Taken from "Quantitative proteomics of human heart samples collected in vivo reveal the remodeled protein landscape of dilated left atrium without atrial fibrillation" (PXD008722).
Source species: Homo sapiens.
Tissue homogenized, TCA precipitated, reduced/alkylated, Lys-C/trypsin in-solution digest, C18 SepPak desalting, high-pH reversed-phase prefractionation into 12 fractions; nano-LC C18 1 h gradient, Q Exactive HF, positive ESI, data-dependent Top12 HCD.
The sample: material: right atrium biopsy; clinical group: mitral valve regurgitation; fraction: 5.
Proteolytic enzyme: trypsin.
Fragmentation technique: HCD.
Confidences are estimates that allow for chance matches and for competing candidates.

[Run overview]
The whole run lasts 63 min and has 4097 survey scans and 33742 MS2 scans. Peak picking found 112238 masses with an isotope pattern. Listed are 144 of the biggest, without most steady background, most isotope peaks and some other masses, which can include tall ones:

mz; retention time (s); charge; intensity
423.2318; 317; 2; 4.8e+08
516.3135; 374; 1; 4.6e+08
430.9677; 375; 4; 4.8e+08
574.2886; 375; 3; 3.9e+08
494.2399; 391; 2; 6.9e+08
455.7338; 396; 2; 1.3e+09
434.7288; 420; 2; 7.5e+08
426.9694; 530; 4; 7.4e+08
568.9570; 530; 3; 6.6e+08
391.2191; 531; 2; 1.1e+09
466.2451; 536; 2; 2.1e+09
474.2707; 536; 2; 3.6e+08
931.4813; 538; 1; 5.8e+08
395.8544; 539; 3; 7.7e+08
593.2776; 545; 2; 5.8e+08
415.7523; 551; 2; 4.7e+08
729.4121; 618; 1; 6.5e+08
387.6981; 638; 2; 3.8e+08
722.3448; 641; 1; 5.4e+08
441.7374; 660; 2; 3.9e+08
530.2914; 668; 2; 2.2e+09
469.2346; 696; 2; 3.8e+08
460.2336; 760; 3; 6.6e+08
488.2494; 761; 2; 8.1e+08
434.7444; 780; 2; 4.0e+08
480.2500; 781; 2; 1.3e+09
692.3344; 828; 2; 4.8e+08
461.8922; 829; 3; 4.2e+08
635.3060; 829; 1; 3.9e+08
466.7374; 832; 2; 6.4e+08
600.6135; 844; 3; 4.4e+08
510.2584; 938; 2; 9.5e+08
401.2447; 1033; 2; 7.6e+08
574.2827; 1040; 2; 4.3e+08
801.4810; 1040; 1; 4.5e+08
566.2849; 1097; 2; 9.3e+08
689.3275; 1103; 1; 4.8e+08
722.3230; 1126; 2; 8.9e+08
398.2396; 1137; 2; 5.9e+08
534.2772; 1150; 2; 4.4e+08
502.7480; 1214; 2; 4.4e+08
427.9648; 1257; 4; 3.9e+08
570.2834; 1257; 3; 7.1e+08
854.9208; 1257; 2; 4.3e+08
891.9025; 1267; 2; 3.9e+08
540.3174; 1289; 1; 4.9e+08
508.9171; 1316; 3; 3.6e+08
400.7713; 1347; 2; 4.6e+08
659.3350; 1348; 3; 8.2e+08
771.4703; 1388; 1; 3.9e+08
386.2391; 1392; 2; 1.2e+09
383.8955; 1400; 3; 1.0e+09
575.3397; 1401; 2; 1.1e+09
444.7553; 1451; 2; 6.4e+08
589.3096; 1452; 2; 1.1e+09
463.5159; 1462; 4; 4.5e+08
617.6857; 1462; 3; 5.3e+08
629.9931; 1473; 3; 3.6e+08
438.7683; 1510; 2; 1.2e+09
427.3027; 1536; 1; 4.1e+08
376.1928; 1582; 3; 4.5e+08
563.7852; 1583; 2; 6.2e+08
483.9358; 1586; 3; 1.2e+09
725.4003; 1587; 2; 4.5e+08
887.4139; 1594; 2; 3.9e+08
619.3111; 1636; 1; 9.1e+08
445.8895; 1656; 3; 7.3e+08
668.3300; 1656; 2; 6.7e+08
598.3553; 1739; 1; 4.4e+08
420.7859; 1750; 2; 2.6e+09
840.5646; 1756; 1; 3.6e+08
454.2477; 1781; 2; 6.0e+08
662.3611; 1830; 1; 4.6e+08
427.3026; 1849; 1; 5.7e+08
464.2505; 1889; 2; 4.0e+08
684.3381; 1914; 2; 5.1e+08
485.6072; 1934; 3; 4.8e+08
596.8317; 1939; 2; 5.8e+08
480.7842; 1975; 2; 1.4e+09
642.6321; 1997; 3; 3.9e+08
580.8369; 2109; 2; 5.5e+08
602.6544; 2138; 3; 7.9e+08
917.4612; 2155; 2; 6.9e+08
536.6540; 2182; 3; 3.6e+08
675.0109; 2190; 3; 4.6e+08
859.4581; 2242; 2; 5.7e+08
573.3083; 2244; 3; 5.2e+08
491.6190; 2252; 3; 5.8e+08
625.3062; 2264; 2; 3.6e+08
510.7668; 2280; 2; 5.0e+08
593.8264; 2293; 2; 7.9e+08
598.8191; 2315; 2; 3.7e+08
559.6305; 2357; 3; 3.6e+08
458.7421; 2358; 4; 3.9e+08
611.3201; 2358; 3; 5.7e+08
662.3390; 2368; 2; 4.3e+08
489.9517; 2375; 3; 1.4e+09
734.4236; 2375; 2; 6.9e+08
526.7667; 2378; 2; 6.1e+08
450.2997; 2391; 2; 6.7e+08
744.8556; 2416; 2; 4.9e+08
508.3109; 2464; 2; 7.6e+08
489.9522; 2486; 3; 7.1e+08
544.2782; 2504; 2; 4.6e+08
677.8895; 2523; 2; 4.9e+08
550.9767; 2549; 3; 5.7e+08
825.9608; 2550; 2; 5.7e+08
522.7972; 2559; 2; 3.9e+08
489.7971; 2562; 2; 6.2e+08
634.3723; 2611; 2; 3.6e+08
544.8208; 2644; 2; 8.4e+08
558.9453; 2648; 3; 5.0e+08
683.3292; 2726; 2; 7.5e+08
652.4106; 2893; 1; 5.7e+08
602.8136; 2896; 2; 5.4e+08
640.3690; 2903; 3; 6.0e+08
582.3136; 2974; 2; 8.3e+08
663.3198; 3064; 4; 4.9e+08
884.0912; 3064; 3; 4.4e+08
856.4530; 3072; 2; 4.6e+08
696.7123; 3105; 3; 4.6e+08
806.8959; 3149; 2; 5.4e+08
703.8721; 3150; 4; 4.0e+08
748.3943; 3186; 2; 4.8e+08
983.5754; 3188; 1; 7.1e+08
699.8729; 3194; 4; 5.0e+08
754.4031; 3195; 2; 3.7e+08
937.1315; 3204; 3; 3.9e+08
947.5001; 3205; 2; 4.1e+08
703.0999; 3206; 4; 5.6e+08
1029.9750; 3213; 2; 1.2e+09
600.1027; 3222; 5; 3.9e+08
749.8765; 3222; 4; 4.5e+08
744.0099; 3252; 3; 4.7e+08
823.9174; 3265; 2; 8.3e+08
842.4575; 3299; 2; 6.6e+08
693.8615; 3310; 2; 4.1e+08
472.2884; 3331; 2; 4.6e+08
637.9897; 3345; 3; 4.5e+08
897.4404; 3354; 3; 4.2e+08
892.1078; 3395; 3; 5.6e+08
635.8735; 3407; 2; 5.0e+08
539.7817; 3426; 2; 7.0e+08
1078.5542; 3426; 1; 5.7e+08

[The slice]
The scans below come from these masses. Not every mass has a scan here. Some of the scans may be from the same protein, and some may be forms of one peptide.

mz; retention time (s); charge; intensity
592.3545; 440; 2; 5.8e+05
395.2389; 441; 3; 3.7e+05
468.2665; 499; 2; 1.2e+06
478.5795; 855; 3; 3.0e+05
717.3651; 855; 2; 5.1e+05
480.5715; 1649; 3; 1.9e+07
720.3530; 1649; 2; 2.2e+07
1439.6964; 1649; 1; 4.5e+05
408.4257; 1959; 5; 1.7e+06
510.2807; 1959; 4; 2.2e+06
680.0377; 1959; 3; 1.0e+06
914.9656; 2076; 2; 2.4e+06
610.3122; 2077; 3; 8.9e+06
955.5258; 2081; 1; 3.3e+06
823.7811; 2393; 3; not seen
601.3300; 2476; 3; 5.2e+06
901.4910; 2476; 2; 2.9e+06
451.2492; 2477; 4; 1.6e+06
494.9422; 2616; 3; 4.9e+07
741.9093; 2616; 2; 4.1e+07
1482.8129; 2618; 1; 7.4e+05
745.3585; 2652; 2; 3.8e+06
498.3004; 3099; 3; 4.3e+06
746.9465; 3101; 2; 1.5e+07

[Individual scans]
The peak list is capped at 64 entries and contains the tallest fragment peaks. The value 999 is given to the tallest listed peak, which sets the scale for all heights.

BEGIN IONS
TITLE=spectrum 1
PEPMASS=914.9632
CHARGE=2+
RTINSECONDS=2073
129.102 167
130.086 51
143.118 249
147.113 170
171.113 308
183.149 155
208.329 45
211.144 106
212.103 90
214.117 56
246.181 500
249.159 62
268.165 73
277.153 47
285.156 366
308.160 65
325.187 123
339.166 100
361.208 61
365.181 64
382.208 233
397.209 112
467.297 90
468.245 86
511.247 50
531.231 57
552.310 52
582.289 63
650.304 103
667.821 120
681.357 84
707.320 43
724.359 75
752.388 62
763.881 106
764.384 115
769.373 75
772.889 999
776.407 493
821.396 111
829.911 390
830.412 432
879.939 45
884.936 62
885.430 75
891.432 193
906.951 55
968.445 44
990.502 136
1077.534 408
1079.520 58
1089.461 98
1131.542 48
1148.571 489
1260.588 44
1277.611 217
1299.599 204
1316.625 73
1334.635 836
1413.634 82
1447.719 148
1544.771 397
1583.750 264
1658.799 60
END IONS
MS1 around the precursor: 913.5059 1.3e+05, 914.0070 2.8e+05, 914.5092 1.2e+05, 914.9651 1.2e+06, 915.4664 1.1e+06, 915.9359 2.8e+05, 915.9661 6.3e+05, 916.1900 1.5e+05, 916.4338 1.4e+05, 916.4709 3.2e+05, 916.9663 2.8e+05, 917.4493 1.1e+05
Top candidate: AVNPLGEASVDC[Carbamidomethyl]RVDVK
Conf.: almost certain
Protein: Myosin-binding protein H-like (MYBPHL, A2RUH7)
Explained peaks: y1-H2O = 129.102 | y1-NH3 = 130.086 | a2 = 143.118 | y1 = 147.113 | b2 = 171.113 | internal PL-CO = 183.149 | internal PL = 211.144 | internal NP = 212.103 | internal VN = 214.117 | y2 = 246.181 | internal PLG = 268.165 | b3 = 285.156 | internal NPL = 325.187 | y3 = 361.208 | b4-NH3 = 365.181 | b4 = 382.208 | internal PLGE = 397.209 | internal PLGEA = 468.245 | internal VDC[Carbamidomethyl]R = 531.231 | b6 = 552.310 | y12^2+ = 667.821 | b7 = 681.357 | y13^2+ = 724.359 | b8 = 752.388 | y14-H2O^2+ = 763.881 | y14-H2O^2+ 13C = 764.384 | y14^2+ = 772.889 | y6 = 776.407 | y15-NH3^2+ = 821.396 | y15^2+ = 829.911 | y15^2+ 13C = 830.412 | y7 = 891.432 | y8 = 990.502 | y9 = 1077.534 | y10-NH3 = 1131.542 | y10 = 1148.571 | y11-NH3 = 1260.588 | y11 = 1277.611 | y12-H2O = 1316.625 | y12 = 1334.635 | y13 = 1447.719 | y14 = 1544.771 | b15 = 1583.750 | y15 = 1658.799

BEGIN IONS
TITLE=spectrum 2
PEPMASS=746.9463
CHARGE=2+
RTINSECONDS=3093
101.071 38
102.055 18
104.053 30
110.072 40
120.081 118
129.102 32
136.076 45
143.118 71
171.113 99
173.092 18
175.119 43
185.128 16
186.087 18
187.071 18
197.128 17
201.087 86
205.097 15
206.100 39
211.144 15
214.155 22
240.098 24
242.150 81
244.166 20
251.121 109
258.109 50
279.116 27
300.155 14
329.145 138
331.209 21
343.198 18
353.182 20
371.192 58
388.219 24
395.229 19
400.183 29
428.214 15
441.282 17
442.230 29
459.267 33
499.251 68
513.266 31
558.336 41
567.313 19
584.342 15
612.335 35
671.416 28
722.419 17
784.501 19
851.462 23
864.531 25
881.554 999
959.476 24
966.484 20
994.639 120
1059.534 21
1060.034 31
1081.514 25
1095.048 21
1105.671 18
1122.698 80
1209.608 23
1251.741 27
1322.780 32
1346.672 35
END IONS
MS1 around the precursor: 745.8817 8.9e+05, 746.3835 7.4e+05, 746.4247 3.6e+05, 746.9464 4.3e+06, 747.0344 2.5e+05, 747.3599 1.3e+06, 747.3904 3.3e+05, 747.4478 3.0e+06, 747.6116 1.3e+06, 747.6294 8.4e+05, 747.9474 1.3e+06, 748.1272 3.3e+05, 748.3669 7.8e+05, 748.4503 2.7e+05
Top candidate: AVAEQIPLLVQGVR
Conf.: almost certain
Protein: Talin-1 (TLN1, Q9Y490)
Explained peaks: imm. Q = 101.071 | imm. E = 102.055 | a2 = 143.118 | b2 = 171.113 | internal AE-CO = 173.092 | y1 = 175.119 | internal QG = 186.087 | internal AE = 201.087 | internal IP = 211.144 | a3 = 214.155 | internal EQ-H2O = 240.098 | b3 = 242.150 | internal EQ = 258.109 | internal VAE = 300.155 | internal AEQ = 329.145 | y3 = 331.209 | a4 = 343.198 | b4-H2O = 353.182 | b4 = 371.192 | internal VAEQ = 428.214 | y8^2+ = 441.282 | internal AEQI = 442.230 | y4 = 459.267 | b5 = 499.251 | y5 = 558.336 | a6 = 584.342 | b6 = 612.335 | y6 = 671.416 | y7 = 784.501 | y8-NH3 = 864.531 | y8 = 881.554 | y9 = 994.639 | y10-NH3 = 1105.671 | y10 = 1122.698 | y11 = 1251.741 | y12 = 1322.780
Apparently also in the isolation window: MFFGEGQASLSFSHLHKDDEGLYTLR [z=4] - b2 = 279.116 | y6 = 722.419 | y7 = 851.462 | y8 = 966.484 | y9 = 1081.514 | y10 = 1209.608 | y11 = 1346.672

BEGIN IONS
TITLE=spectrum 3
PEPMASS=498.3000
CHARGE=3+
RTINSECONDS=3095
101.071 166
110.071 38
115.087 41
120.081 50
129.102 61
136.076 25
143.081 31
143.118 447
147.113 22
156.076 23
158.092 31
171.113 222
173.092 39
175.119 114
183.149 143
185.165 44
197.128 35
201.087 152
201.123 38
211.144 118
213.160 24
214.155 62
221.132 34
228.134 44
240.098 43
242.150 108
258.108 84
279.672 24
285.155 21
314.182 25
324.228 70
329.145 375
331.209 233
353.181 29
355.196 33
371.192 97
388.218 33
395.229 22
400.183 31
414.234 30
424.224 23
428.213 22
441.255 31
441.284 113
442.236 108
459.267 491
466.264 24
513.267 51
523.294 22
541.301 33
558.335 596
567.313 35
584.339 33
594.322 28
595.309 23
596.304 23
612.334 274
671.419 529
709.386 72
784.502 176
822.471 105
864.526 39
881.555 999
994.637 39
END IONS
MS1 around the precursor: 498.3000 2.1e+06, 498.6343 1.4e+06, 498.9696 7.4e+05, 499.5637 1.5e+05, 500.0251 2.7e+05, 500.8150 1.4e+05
Same neutral mass as scan 2, at another charge and at about the same time. Shared peaks include that scan's y3, y4, y5, y6, y7, y8, y8^2+ and y9.
Top candidate: AVAEQIPLLVQGVR
Conf.: almost certain
Protein: Talin-1 (TLN1, Q9Y490)
Explained peaks: imm. Q = 101.071 | a2 = 143.118 | y1-NH3 = 158.092 | b2 = 171.113 | internal AE-CO = 173.092 | y1 = 175.119 | internal IP-CO = 183.149 | internal LV-CO = 185.165 | internal AE = 201.087 | internal IP = 211.144 | internal LV = 213.160 | a3 = 214.155 | internal VQ = 228.134 | internal EQ-H2O = 240.098 | b3 = 242.150 | internal EQ = 258.108 | y5^2+ = 279.672 | internal VQG = 285.155 | y3-NH3 = 314.182 | internal IPL = 324.228 | internal AEQ = 329.145 | y3 = 331.209 | b4-H2O = 353.181 | b4 = 371.192 | internal VAEQ = 428.213 | y4-H2O = 441.255 | y8^2+ = 441.284 | y4-NH3 = 442.236 | y4 = 459.267 | y5 = 558.335 | a6 = 584.339 | b6-H2O = 594.322 | b6-NH3 = 595.309 | b6 = 612.334 | y6 = 671.419 | b7 = 709.386 | y7 = 784.502 | b8 = 822.471 | y8-NH3 = 864.526 | y8 = 881.555 | y9 = 994.637

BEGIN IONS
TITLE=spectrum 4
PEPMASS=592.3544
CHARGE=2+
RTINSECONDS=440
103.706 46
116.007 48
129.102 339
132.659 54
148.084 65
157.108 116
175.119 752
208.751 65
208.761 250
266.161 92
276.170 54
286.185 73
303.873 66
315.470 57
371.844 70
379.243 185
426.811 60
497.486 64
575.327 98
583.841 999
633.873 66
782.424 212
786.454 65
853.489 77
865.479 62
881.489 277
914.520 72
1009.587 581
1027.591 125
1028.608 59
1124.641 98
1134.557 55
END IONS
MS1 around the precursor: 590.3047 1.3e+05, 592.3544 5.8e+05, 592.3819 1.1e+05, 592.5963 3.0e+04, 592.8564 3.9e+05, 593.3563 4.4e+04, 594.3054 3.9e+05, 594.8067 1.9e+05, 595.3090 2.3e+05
Top candidate: RLQAAGNAVKR
Conf.: almost certain
Protein: Talin-1 (TLN1, Q9Y490) (or a close relative)
Explained peaks: y1-H2O = 157.108 | y1 = 175.119 | y2-NH3 = 286.185 | p-NH3^2+ = 583.841 | b8 = 782.424 | y8 = 786.454 | b9 = 881.489 | y9 = 914.520 | b10 = 1009.587 | y10 = 1027.591

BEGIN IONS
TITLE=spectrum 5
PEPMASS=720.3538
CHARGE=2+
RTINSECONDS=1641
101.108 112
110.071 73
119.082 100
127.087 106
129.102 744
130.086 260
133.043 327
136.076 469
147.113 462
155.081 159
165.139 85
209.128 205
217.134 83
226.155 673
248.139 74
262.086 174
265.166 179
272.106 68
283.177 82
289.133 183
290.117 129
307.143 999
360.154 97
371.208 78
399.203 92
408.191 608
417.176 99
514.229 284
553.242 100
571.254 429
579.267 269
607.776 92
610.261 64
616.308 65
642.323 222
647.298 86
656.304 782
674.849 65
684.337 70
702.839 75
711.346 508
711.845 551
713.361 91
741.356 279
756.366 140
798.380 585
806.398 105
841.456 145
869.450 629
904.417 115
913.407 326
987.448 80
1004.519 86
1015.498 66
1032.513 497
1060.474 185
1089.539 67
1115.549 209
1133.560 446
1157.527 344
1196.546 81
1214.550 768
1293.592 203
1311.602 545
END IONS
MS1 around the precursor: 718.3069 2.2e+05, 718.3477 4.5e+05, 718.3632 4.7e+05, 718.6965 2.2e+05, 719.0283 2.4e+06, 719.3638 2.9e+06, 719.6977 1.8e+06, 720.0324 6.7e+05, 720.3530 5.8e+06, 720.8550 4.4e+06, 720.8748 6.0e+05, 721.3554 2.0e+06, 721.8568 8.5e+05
Top candidate: KPGPFDGGIYTC[Carbamidomethyl]K
Conf.: almost certain
Protein: Myosin-binding protein H-like (MYBPHL, A2RUH7)
Explained peaks: a1 = 101.108 | internal PG-CO = 127.087 | y1-H2O = 129.102 | y1-NH3 = 130.086 | imm. C(cam) = 133.043 | imm. Y = 136.076 | y1 = 147.113 | internal PG = 155.081 | b2-NH3 = 209.128 | b2 = 226.155 | internal TC[Carbamidomethyl] = 262.086 | b3-H2O = 265.166 | b3 = 283.177 | y2-H2O = 289.133 | y2-NH3 = 290.117 | y2 = 307.143 | internal PFD = 360.154 | internal PGPF = 399.203 | y3 = 408.191 | internal GPFD = 417.176 | internal PGPFD = 514.229 | y4-H2O = 553.242 | y4 = 571.254 | y10^2+ = 579.267 | y11^2+ = 607.776 | b6 = 642.323 | b12^2+ = 647.298 | y12^2+ = 656.304 | y5 = 684.337 | p-H2O^2+ = 711.346 | p-NH3^2+ = 711.845 | y6 = 741.356 | b8 = 756.366 | y7 = 798.380 | a9 = 841.456 | b9 = 869.450 | y8 = 913.407 | a10 = 1004.519 | b10 = 1032.513 | y9 = 1060.474 | b11-H2O = 1115.549 | b11 = 1133.560 | y10 = 1157.527 | y11-H2O = 1196.546 | y11 = 1214.550 | b12 = 1293.592 | y12 = 1311.602

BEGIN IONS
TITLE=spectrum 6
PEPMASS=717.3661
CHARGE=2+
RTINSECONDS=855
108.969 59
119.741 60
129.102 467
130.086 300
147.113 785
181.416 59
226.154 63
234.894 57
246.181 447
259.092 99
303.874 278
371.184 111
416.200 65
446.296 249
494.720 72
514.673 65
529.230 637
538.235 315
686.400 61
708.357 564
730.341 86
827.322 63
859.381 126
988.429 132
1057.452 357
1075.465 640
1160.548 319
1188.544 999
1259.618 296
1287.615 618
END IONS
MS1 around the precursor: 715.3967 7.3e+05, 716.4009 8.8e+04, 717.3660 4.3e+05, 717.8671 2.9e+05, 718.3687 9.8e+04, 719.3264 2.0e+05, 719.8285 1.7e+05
Top candidate: QRNTETEESLVK
Conf.: highly likely
Protein: Guanylate kinase (GUK1, Q16774)
Explained peaks: y1-H2O = 129.102 | y1-NH3 = 130.086 | y1 = 147.113 | y2 = 246.181 | internal EE = 259.092 | y4 = 446.296 | b8^2+ = 494.720 | b9-H2O^2+ = 529.230 | b9^2+ = 538.235 | p-H2O^2+ = 708.357 | b6 = 730.341 | b7 = 859.381 | b8 = 988.429 | b9-H2O = 1057.452 | b9 = 1075.465 | a10 = 1160.548 | b10 = 1188.544 | a11 = 1259.618 | b11 = 1287.615

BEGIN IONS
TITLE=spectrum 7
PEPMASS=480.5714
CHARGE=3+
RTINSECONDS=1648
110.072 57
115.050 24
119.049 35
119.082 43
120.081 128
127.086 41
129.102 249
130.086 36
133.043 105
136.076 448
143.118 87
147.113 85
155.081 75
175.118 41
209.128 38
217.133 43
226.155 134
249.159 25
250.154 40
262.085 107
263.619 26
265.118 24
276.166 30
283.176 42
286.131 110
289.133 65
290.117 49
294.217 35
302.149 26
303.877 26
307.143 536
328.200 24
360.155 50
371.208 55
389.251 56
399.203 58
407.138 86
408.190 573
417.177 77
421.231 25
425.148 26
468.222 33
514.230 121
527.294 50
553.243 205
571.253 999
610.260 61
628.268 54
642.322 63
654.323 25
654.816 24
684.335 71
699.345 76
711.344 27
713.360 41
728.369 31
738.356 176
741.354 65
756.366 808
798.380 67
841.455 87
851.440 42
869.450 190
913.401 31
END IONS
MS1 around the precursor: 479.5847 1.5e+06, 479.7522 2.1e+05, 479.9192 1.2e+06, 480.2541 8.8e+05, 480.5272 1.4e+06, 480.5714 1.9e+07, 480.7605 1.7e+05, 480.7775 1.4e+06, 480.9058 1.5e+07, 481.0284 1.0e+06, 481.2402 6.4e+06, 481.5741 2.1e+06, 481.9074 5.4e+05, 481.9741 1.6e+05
The same neutral mass as scan 5, in a different charge state and at about the same time. Recurring here: scan 5's y1, y2, y3, y4, y5, y6, y7 and y8.
Top candidate: KPGPFDGGIYTC[Carbamidomethyl]K
Conf.: almost certain
Protein: Myosin-binding protein H-like (MYBPHL, A2RUH7)
Explained peaks: internal GG = 115.050 | imm. F = 120.081 | internal PG-CO = 127.086 | y1-H2O = 129.102 | y1-NH3 = 130.086 | imm. C(cam) = 133.043 | imm. Y = 136.076 | y1 = 147.113 | internal PG = 155.081 | b2-NH3 = 209.128 | b2 = 226.155 | internal TC[Carbamidomethyl] = 262.085 | internal YT = 265.118 | b3 = 283.176 | y4^2+ = 286.131 | y2-H2O = 289.133 | y2-NH3 = 290.117 | internal GPF = 302.149 | y2 = 307.143 | internal PFD = 360.155 | internal PGPF = 399.203 | internal YTC[Carbamidomethyl]-H2O = 407.138 | y3 = 408.190 | internal GPFD = 417.177 | internal YTC[Carbamidomethyl] = 425.148 | internal PGPFD = 514.230 | b5 = 527.294 | y4-H2O = 553.243 | y4 = 571.253 | b6 = 642.322 | y5 = 684.335 | b7 = 699.345 | a8 = 728.369 | b8-H2O = 738.356 | y6 = 741.354 | b8 = 756.366 | y7 = 798.380 | a9 = 841.455 | b9-H2O = 851.440 | b9 = 869.450 | y8 = 913.401

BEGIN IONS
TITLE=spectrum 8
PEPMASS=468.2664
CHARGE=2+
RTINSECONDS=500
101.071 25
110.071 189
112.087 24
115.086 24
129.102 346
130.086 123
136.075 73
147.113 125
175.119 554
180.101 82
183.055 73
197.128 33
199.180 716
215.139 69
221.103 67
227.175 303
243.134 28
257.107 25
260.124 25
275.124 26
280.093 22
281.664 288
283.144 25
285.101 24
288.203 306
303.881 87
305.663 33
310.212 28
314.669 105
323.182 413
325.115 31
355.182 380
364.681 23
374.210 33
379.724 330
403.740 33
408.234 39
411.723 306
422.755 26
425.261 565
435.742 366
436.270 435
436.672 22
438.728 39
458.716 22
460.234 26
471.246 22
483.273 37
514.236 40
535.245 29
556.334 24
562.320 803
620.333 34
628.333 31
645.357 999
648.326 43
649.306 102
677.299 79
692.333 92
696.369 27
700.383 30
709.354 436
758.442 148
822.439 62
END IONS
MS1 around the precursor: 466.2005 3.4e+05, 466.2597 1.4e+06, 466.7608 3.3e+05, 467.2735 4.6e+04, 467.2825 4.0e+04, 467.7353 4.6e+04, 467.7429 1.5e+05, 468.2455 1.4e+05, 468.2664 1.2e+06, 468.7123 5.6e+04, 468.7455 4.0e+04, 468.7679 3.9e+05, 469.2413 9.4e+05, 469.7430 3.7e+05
Top candidate: LLM[Oxidation]HHIR
Conf.: almost certain
Protein: Dynamin-1-like protein (DNM1L, O00429)
Explained peaks: imm. H = 110.071 | imm. R-NH3 = 112.087 | y1 = 175.119 | a2 = 199.180 | b2 = 227.175 | internal M[Oxidation]H-CO = 257.107 | internal HH = 275.124 | y4^2+ = 281.664 | internal M[Oxidation]H = 285.101 | y2 = 288.203 | b3-CH4SO = 310.212 | y5-CH4SO^2+ = 323.182 | y5^2+ = 355.182 | b3 = 374.210 | y6-CH4SO^2+ = 379.724 | y3-NH3 = 408.234 | y6^2+ = 411.723 | y3 = 425.261 | internal LM[Oxidation]HH = 535.245 | y4 = 562.320 | a5 = 620.333 | y5-CH4SO = 645.357 | b5 = 648.326 | y5-NH3 = 692.333 | y5 = 709.354 | y6-CH4SO = 758.442 | y6 = 822.439

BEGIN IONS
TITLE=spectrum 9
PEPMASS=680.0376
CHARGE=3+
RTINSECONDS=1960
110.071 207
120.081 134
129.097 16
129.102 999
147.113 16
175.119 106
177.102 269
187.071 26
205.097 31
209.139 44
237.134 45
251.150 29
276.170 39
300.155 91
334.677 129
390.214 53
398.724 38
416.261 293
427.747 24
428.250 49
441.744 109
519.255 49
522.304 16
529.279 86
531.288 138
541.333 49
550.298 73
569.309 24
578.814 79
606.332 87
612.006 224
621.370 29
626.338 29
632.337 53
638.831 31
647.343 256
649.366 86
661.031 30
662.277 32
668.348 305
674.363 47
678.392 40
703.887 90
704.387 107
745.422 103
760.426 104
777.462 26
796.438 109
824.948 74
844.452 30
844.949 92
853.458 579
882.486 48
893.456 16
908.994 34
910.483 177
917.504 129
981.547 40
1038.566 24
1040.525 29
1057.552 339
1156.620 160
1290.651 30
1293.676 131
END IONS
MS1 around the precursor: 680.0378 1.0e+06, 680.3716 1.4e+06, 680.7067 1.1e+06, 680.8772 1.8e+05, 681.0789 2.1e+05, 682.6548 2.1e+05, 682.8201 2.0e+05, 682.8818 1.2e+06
Top candidate: GFKGELIHVFNKHDGALR
Conf.: almost certain
Protein: Cytosolic 5'-nucleotidase 3A (NT5C3A, Q9H0P0)
Explained peaks: imm. H = 110.071 | imm. F = 120.081 | y1 = 175.119 | a2 = 177.102 | internal GE = 187.071 | b2 = 205.097 | internal HV-CO = 209.139 | internal HV = 237.134 | internal IH = 251.150 | internal FK = 276.170 | internal GEL = 300.155 | y6^2+ = 334.677 | b4 = 390.214 | y7^2+ = 398.724 | y4 = 416.261 | internal KGEL = 428.250 | b8^2+ = 441.744 | b5 = 519.255 | y9^2+ = 529.279 | y5 = 531.288 | y15^3+ = 569.309 | y10^2+ = 578.814 | y16^3+ = 612.006 | b6 = 632.337 | y11-NH3^2+ = 638.831 | y11^2+ = 647.343 | y17^3+ = 661.031 | y6 = 668.348 | p-NH3^3+ = 674.363 | y12^2+ = 703.887 | y12^2+ 13C = 704.387 | b7 = 745.422 | y13^2+ = 760.426 | y7 = 796.438 | y14^2+ = 824.948 | y15-H2O^2+ = 844.452 | y15-NH3^2+ = 844.949 | y15^2+ = 853.458 | b8 = 882.486 | y8-NH3 = 893.456 | y16-NH3^2+ = 908.994 | y8 = 910.483 | y16^2+ = 917.504 | b9 = 981.547 | y9-NH3 = 1040.525 | y9 = 1057.552 | y10 = 1156.620 | y11 = 1293.676

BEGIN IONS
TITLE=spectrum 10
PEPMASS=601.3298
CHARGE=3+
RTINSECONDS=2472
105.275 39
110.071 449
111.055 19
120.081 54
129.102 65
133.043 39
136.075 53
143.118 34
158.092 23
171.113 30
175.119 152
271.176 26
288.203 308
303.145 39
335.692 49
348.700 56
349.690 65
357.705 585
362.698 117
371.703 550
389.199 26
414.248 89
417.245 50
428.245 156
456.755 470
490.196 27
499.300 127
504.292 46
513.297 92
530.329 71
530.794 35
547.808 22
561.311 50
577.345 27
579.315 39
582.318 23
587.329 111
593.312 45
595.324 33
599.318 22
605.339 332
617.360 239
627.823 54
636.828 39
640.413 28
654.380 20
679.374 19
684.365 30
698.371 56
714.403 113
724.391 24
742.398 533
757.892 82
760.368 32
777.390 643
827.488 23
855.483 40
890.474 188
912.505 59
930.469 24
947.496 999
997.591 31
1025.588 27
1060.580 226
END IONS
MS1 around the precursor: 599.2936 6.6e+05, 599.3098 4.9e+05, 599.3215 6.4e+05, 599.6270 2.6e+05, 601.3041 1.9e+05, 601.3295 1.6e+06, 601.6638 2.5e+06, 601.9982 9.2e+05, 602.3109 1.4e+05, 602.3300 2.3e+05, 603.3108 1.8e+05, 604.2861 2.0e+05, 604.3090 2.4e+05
Top candidate: YRALTHLGIC[Carbamidomethyl]SLEIR
Conf.: almost certain
Protein: Myosin-binding protein H-like (MYBPHL, A2RUH7)
Explained peaks: imm. H = 110.071 | imm. C(cam) = 133.043 | imm. Y = 136.075 | internal LG-CO = 143.118 | y1-NH3 = 158.092 | internal LG = 171.113 | y1 = 175.119 | y2-NH3 = 271.176 | y2 = 288.203 | b2-NH3 = 303.145 | b6-H2O^2+ = 362.698 | b6^2+ = 371.703 | y6^2+ = 389.199 | y3 = 417.245 | b7^2+ = 428.245 | b8^2+ = 456.755 | internal C[Carbamidomethyl]SLE = 490.196 | b4 = 504.292 | b9^2+ = 513.297 | y4 = 530.329 | y9^2+ = 530.794 | a5 = 577.345 | b5-H2O = 587.329 | b10^2+ = 593.312 | p-H2O^3+ = 595.324 | y10^2+ = 599.318 | b5 = 605.339 | y5 = 617.360 | b11-H2O^2+ = 627.823 | b11^2+ = 636.828 | b12-H2O^2+ = 684.365 | a6 = 714.403 | b6-H2O = 724.391 | b6 = 742.398 | b13^2+ = 757.892 | y6-NH3 = 760.368 | y6 = 777.390 | a7 = 827.488 | b7 = 855.483 | y7 = 890.474 | b8 = 912.505 | y8-NH3 = 930.469 | y8 = 947.496 | a9 = 997.591 | b9 = 1025.588 | y9 = 1060.580

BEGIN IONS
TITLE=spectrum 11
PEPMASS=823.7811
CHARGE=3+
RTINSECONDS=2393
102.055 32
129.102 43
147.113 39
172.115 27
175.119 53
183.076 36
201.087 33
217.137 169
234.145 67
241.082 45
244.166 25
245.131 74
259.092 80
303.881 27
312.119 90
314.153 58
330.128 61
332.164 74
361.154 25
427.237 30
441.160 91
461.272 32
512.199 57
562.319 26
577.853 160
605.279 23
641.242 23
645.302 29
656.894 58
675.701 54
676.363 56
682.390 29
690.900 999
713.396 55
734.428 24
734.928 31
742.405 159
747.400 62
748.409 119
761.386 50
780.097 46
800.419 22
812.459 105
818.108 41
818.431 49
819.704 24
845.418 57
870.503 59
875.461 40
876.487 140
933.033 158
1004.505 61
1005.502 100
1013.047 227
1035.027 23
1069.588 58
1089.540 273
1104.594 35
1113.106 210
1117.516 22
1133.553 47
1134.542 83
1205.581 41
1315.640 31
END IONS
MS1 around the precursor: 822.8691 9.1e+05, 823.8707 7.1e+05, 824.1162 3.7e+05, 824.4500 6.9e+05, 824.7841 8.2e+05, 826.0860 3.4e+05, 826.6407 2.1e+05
Top candidate: MISLC[Carbamidomethyl]LQKDPEKRPTAAELLR
Conf.: almost certain
Protein: Serine/threonine-protein kinase OSR1 (OXSR1, O95747)
Explained peaks: imm. E = 102.055 | y1 = 175.119 | internal AE-H2O = 183.076 | internal AE = 201.087 | a2 = 217.137 | b2 = 245.131 | b3-H2O = 314.153 | b3 = 332.164 | internal SLC[Carbamidomethyl] = 361.154 | b4-H2O = 427.237 | y10^2+ = 577.853 | b5 = 605.279 | y12-NH3^2+ = 682.390 | y12^2+ = 690.900 | y18^3+ = 713.396 | y19^3+ = 742.405 | y13^2+ = 748.409 | y20^3+ = 780.097 | b13^2+ = 800.419 | y14^2+ = 812.459 | p-NH3^3+ = 818.108 | y8 = 870.503 | y15^2+ = 876.487 | y16^2+ = 933.033 | y17^2+ = 1013.047 | b18^2+ = 1035.027 | y18^2+ = 1069.588 | b9 = 1089.540 | y19-NH3^2+ = 1104.594 | y19^2+ = 1113.106 | b11 = 1315.640

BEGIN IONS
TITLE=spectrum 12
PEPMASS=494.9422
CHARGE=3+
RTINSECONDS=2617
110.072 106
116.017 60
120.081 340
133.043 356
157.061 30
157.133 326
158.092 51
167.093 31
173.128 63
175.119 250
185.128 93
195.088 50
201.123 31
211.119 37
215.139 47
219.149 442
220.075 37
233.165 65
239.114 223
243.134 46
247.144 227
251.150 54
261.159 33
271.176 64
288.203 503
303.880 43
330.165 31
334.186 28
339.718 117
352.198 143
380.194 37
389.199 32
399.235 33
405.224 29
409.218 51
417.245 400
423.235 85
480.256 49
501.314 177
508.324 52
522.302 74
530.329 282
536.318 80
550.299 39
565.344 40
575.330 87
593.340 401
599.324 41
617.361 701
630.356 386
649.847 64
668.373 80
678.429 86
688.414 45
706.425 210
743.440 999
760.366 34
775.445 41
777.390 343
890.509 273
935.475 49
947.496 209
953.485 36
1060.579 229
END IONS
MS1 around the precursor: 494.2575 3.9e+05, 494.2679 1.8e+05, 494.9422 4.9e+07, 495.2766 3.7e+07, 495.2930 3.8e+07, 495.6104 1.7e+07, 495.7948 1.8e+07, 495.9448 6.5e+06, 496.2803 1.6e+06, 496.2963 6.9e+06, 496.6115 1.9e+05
Relative to scan 10, this peptide measures about 319.16 Da lighter. Recurring here: that scan's y3, y4, y5, y6, y6^2+, y8, y9 and y10^2+. Shifted by that mass: that scan's b4 to 185.128 (b2 here), b6 to 423.235 (b4 here), b7 to 536.318 (b5 here), b8 to 593.340 (b6 here), b9 to 706.425 (b7 here).
Top candidate: ALTHLGIC[Carbamidomethyl]SLEIR
Conf.: almost certain
Protein: Myosin-binding protein H-like (MYBPHL, A2RUH7)
Explained peaks: imm. H = 110.072 | imm. C(cam) = 133.043 | a2 = 157.133 | y1-NH3 = 158.092 | internal SL-CO = 173.128 | y1 = 175.119 | b2 = 185.128 | internal SL = 201.123 | internal TH-CO = 211.119 | internal LT = 215.139 | internal TH = 239.114 | internal LE = 243.134 | internal HL = 251.150 | y2-NH3 = 271.176 | y2 = 288.203 | internal SLE = 330.165 | internal LTH-H2O = 334.186 | internal LTH = 352.198 | y6-H2O^2+ = 380.194 | y6^2+ = 389.199 | y3-H2O = 399.235 | b4-H2O = 405.224 | internal THLG = 409.218 | y3 = 417.245 | b4 = 423.235 | a5 = 508.324 | y4 = 530.329 | b5 = 536.318 | a6 = 565.344 | b6-H2O = 575.330 | b6 = 593.340 | y10^2+ = 599.324 | y5 = 617.361 | y11^2+ = 649.847 | a7 = 678.429 | b7-H2O = 688.414 | b7 = 706.425 | y6-NH3 = 760.366 | y6 = 777.390 | b9-H2O = 935.475 | y8 = 947.496 | b9 = 953.485 | y9 = 1060.579
Apparently also in the isolation window: VFLENVIR [z=2] - b2 = 247.144 | y4 = 501.314 | y5 = 630.356 | y6 = 743.440 | y7 = 890.509

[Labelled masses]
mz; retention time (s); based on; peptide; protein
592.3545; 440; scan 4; RLQAAGNAVKR; TLN1 (or a close relative)
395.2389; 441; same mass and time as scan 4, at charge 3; RLQAAGNAVKR; TLN1 (or a close relative)
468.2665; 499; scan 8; LLM[Oxidation]HHIR; DNM1L
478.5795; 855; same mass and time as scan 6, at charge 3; QRNTETEESLVK; GUK1
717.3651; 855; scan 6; QRNTETEESLVK; GUK1
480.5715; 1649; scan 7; KPGPFDGGIYTC[Carbamidomethyl]K; MYBPHL
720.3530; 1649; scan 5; KPGPFDGGIYTC[Carbamidomethyl]K; MYBPHL
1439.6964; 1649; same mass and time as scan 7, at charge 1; KPGPFDGGIYTC[Carbamidomethyl]K; MYBPHL
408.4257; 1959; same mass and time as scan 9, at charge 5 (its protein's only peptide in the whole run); GFKGELIHVFNKHDGALR; NT5C3A (rests on one peptide)
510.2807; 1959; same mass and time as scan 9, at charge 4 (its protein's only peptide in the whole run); GFKGELIHVFNKHDGALR; NT5C3A (rests on one peptide)
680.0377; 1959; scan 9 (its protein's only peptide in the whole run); GFKGELIHVFNKHDGALR; NT5C3A (rests on one peptide)
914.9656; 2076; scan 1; AVNPLGEASVDC[Carbamidomethyl]RVDVK; MYBPHL
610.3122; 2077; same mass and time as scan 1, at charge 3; AVNPLGEASVDC[Carbamidomethyl]RVDVK; MYBPHL
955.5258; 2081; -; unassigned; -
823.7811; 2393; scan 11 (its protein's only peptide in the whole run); MISLC[Carbamidomethyl]LQKDPEKRPTAAELLR; OXSR1 (rests on one peptide)
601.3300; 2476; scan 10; YRALTHLGIC[Carbamidomethyl]SLEIR; MYBPHL
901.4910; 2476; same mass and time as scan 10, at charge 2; YRALTHLGIC[Carbamidomethyl]SLEIR; MYBPHL
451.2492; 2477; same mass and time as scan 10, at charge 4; YRALTHLGIC[Carbamidomethyl]SLEIR; MYBPHL
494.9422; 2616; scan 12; ALTHLGIC[Carbamidomethyl]SLEIR; MYBPHL
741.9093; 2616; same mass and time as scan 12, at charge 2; ALTHLGIC[Carbamidomethyl]SLEIR; MYBPHL
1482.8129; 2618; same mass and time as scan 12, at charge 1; ALTHLGIC[Carbamidomethyl]SLEIR; MYBPHL
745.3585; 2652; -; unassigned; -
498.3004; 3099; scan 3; AVAEQIPLLVQGVR; TLN1
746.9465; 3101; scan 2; AVAEQIPLLVQGVR; TLN1

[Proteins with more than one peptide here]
- Scans 1, 5, 7, 10 and 12: 4 peptides of Myosin-binding protein H-like (MYBPHL, A2RUH7). These scans cover residues 307-351 of its 354 residues.
- Scans 2, 3 and 4: 2 peptides of Talin-1 (TLN1, Q9Y490). These scans cover residues 958-971 and 2455-2465 of its 2541 residues. 1 of the peptides could also come from a close relative.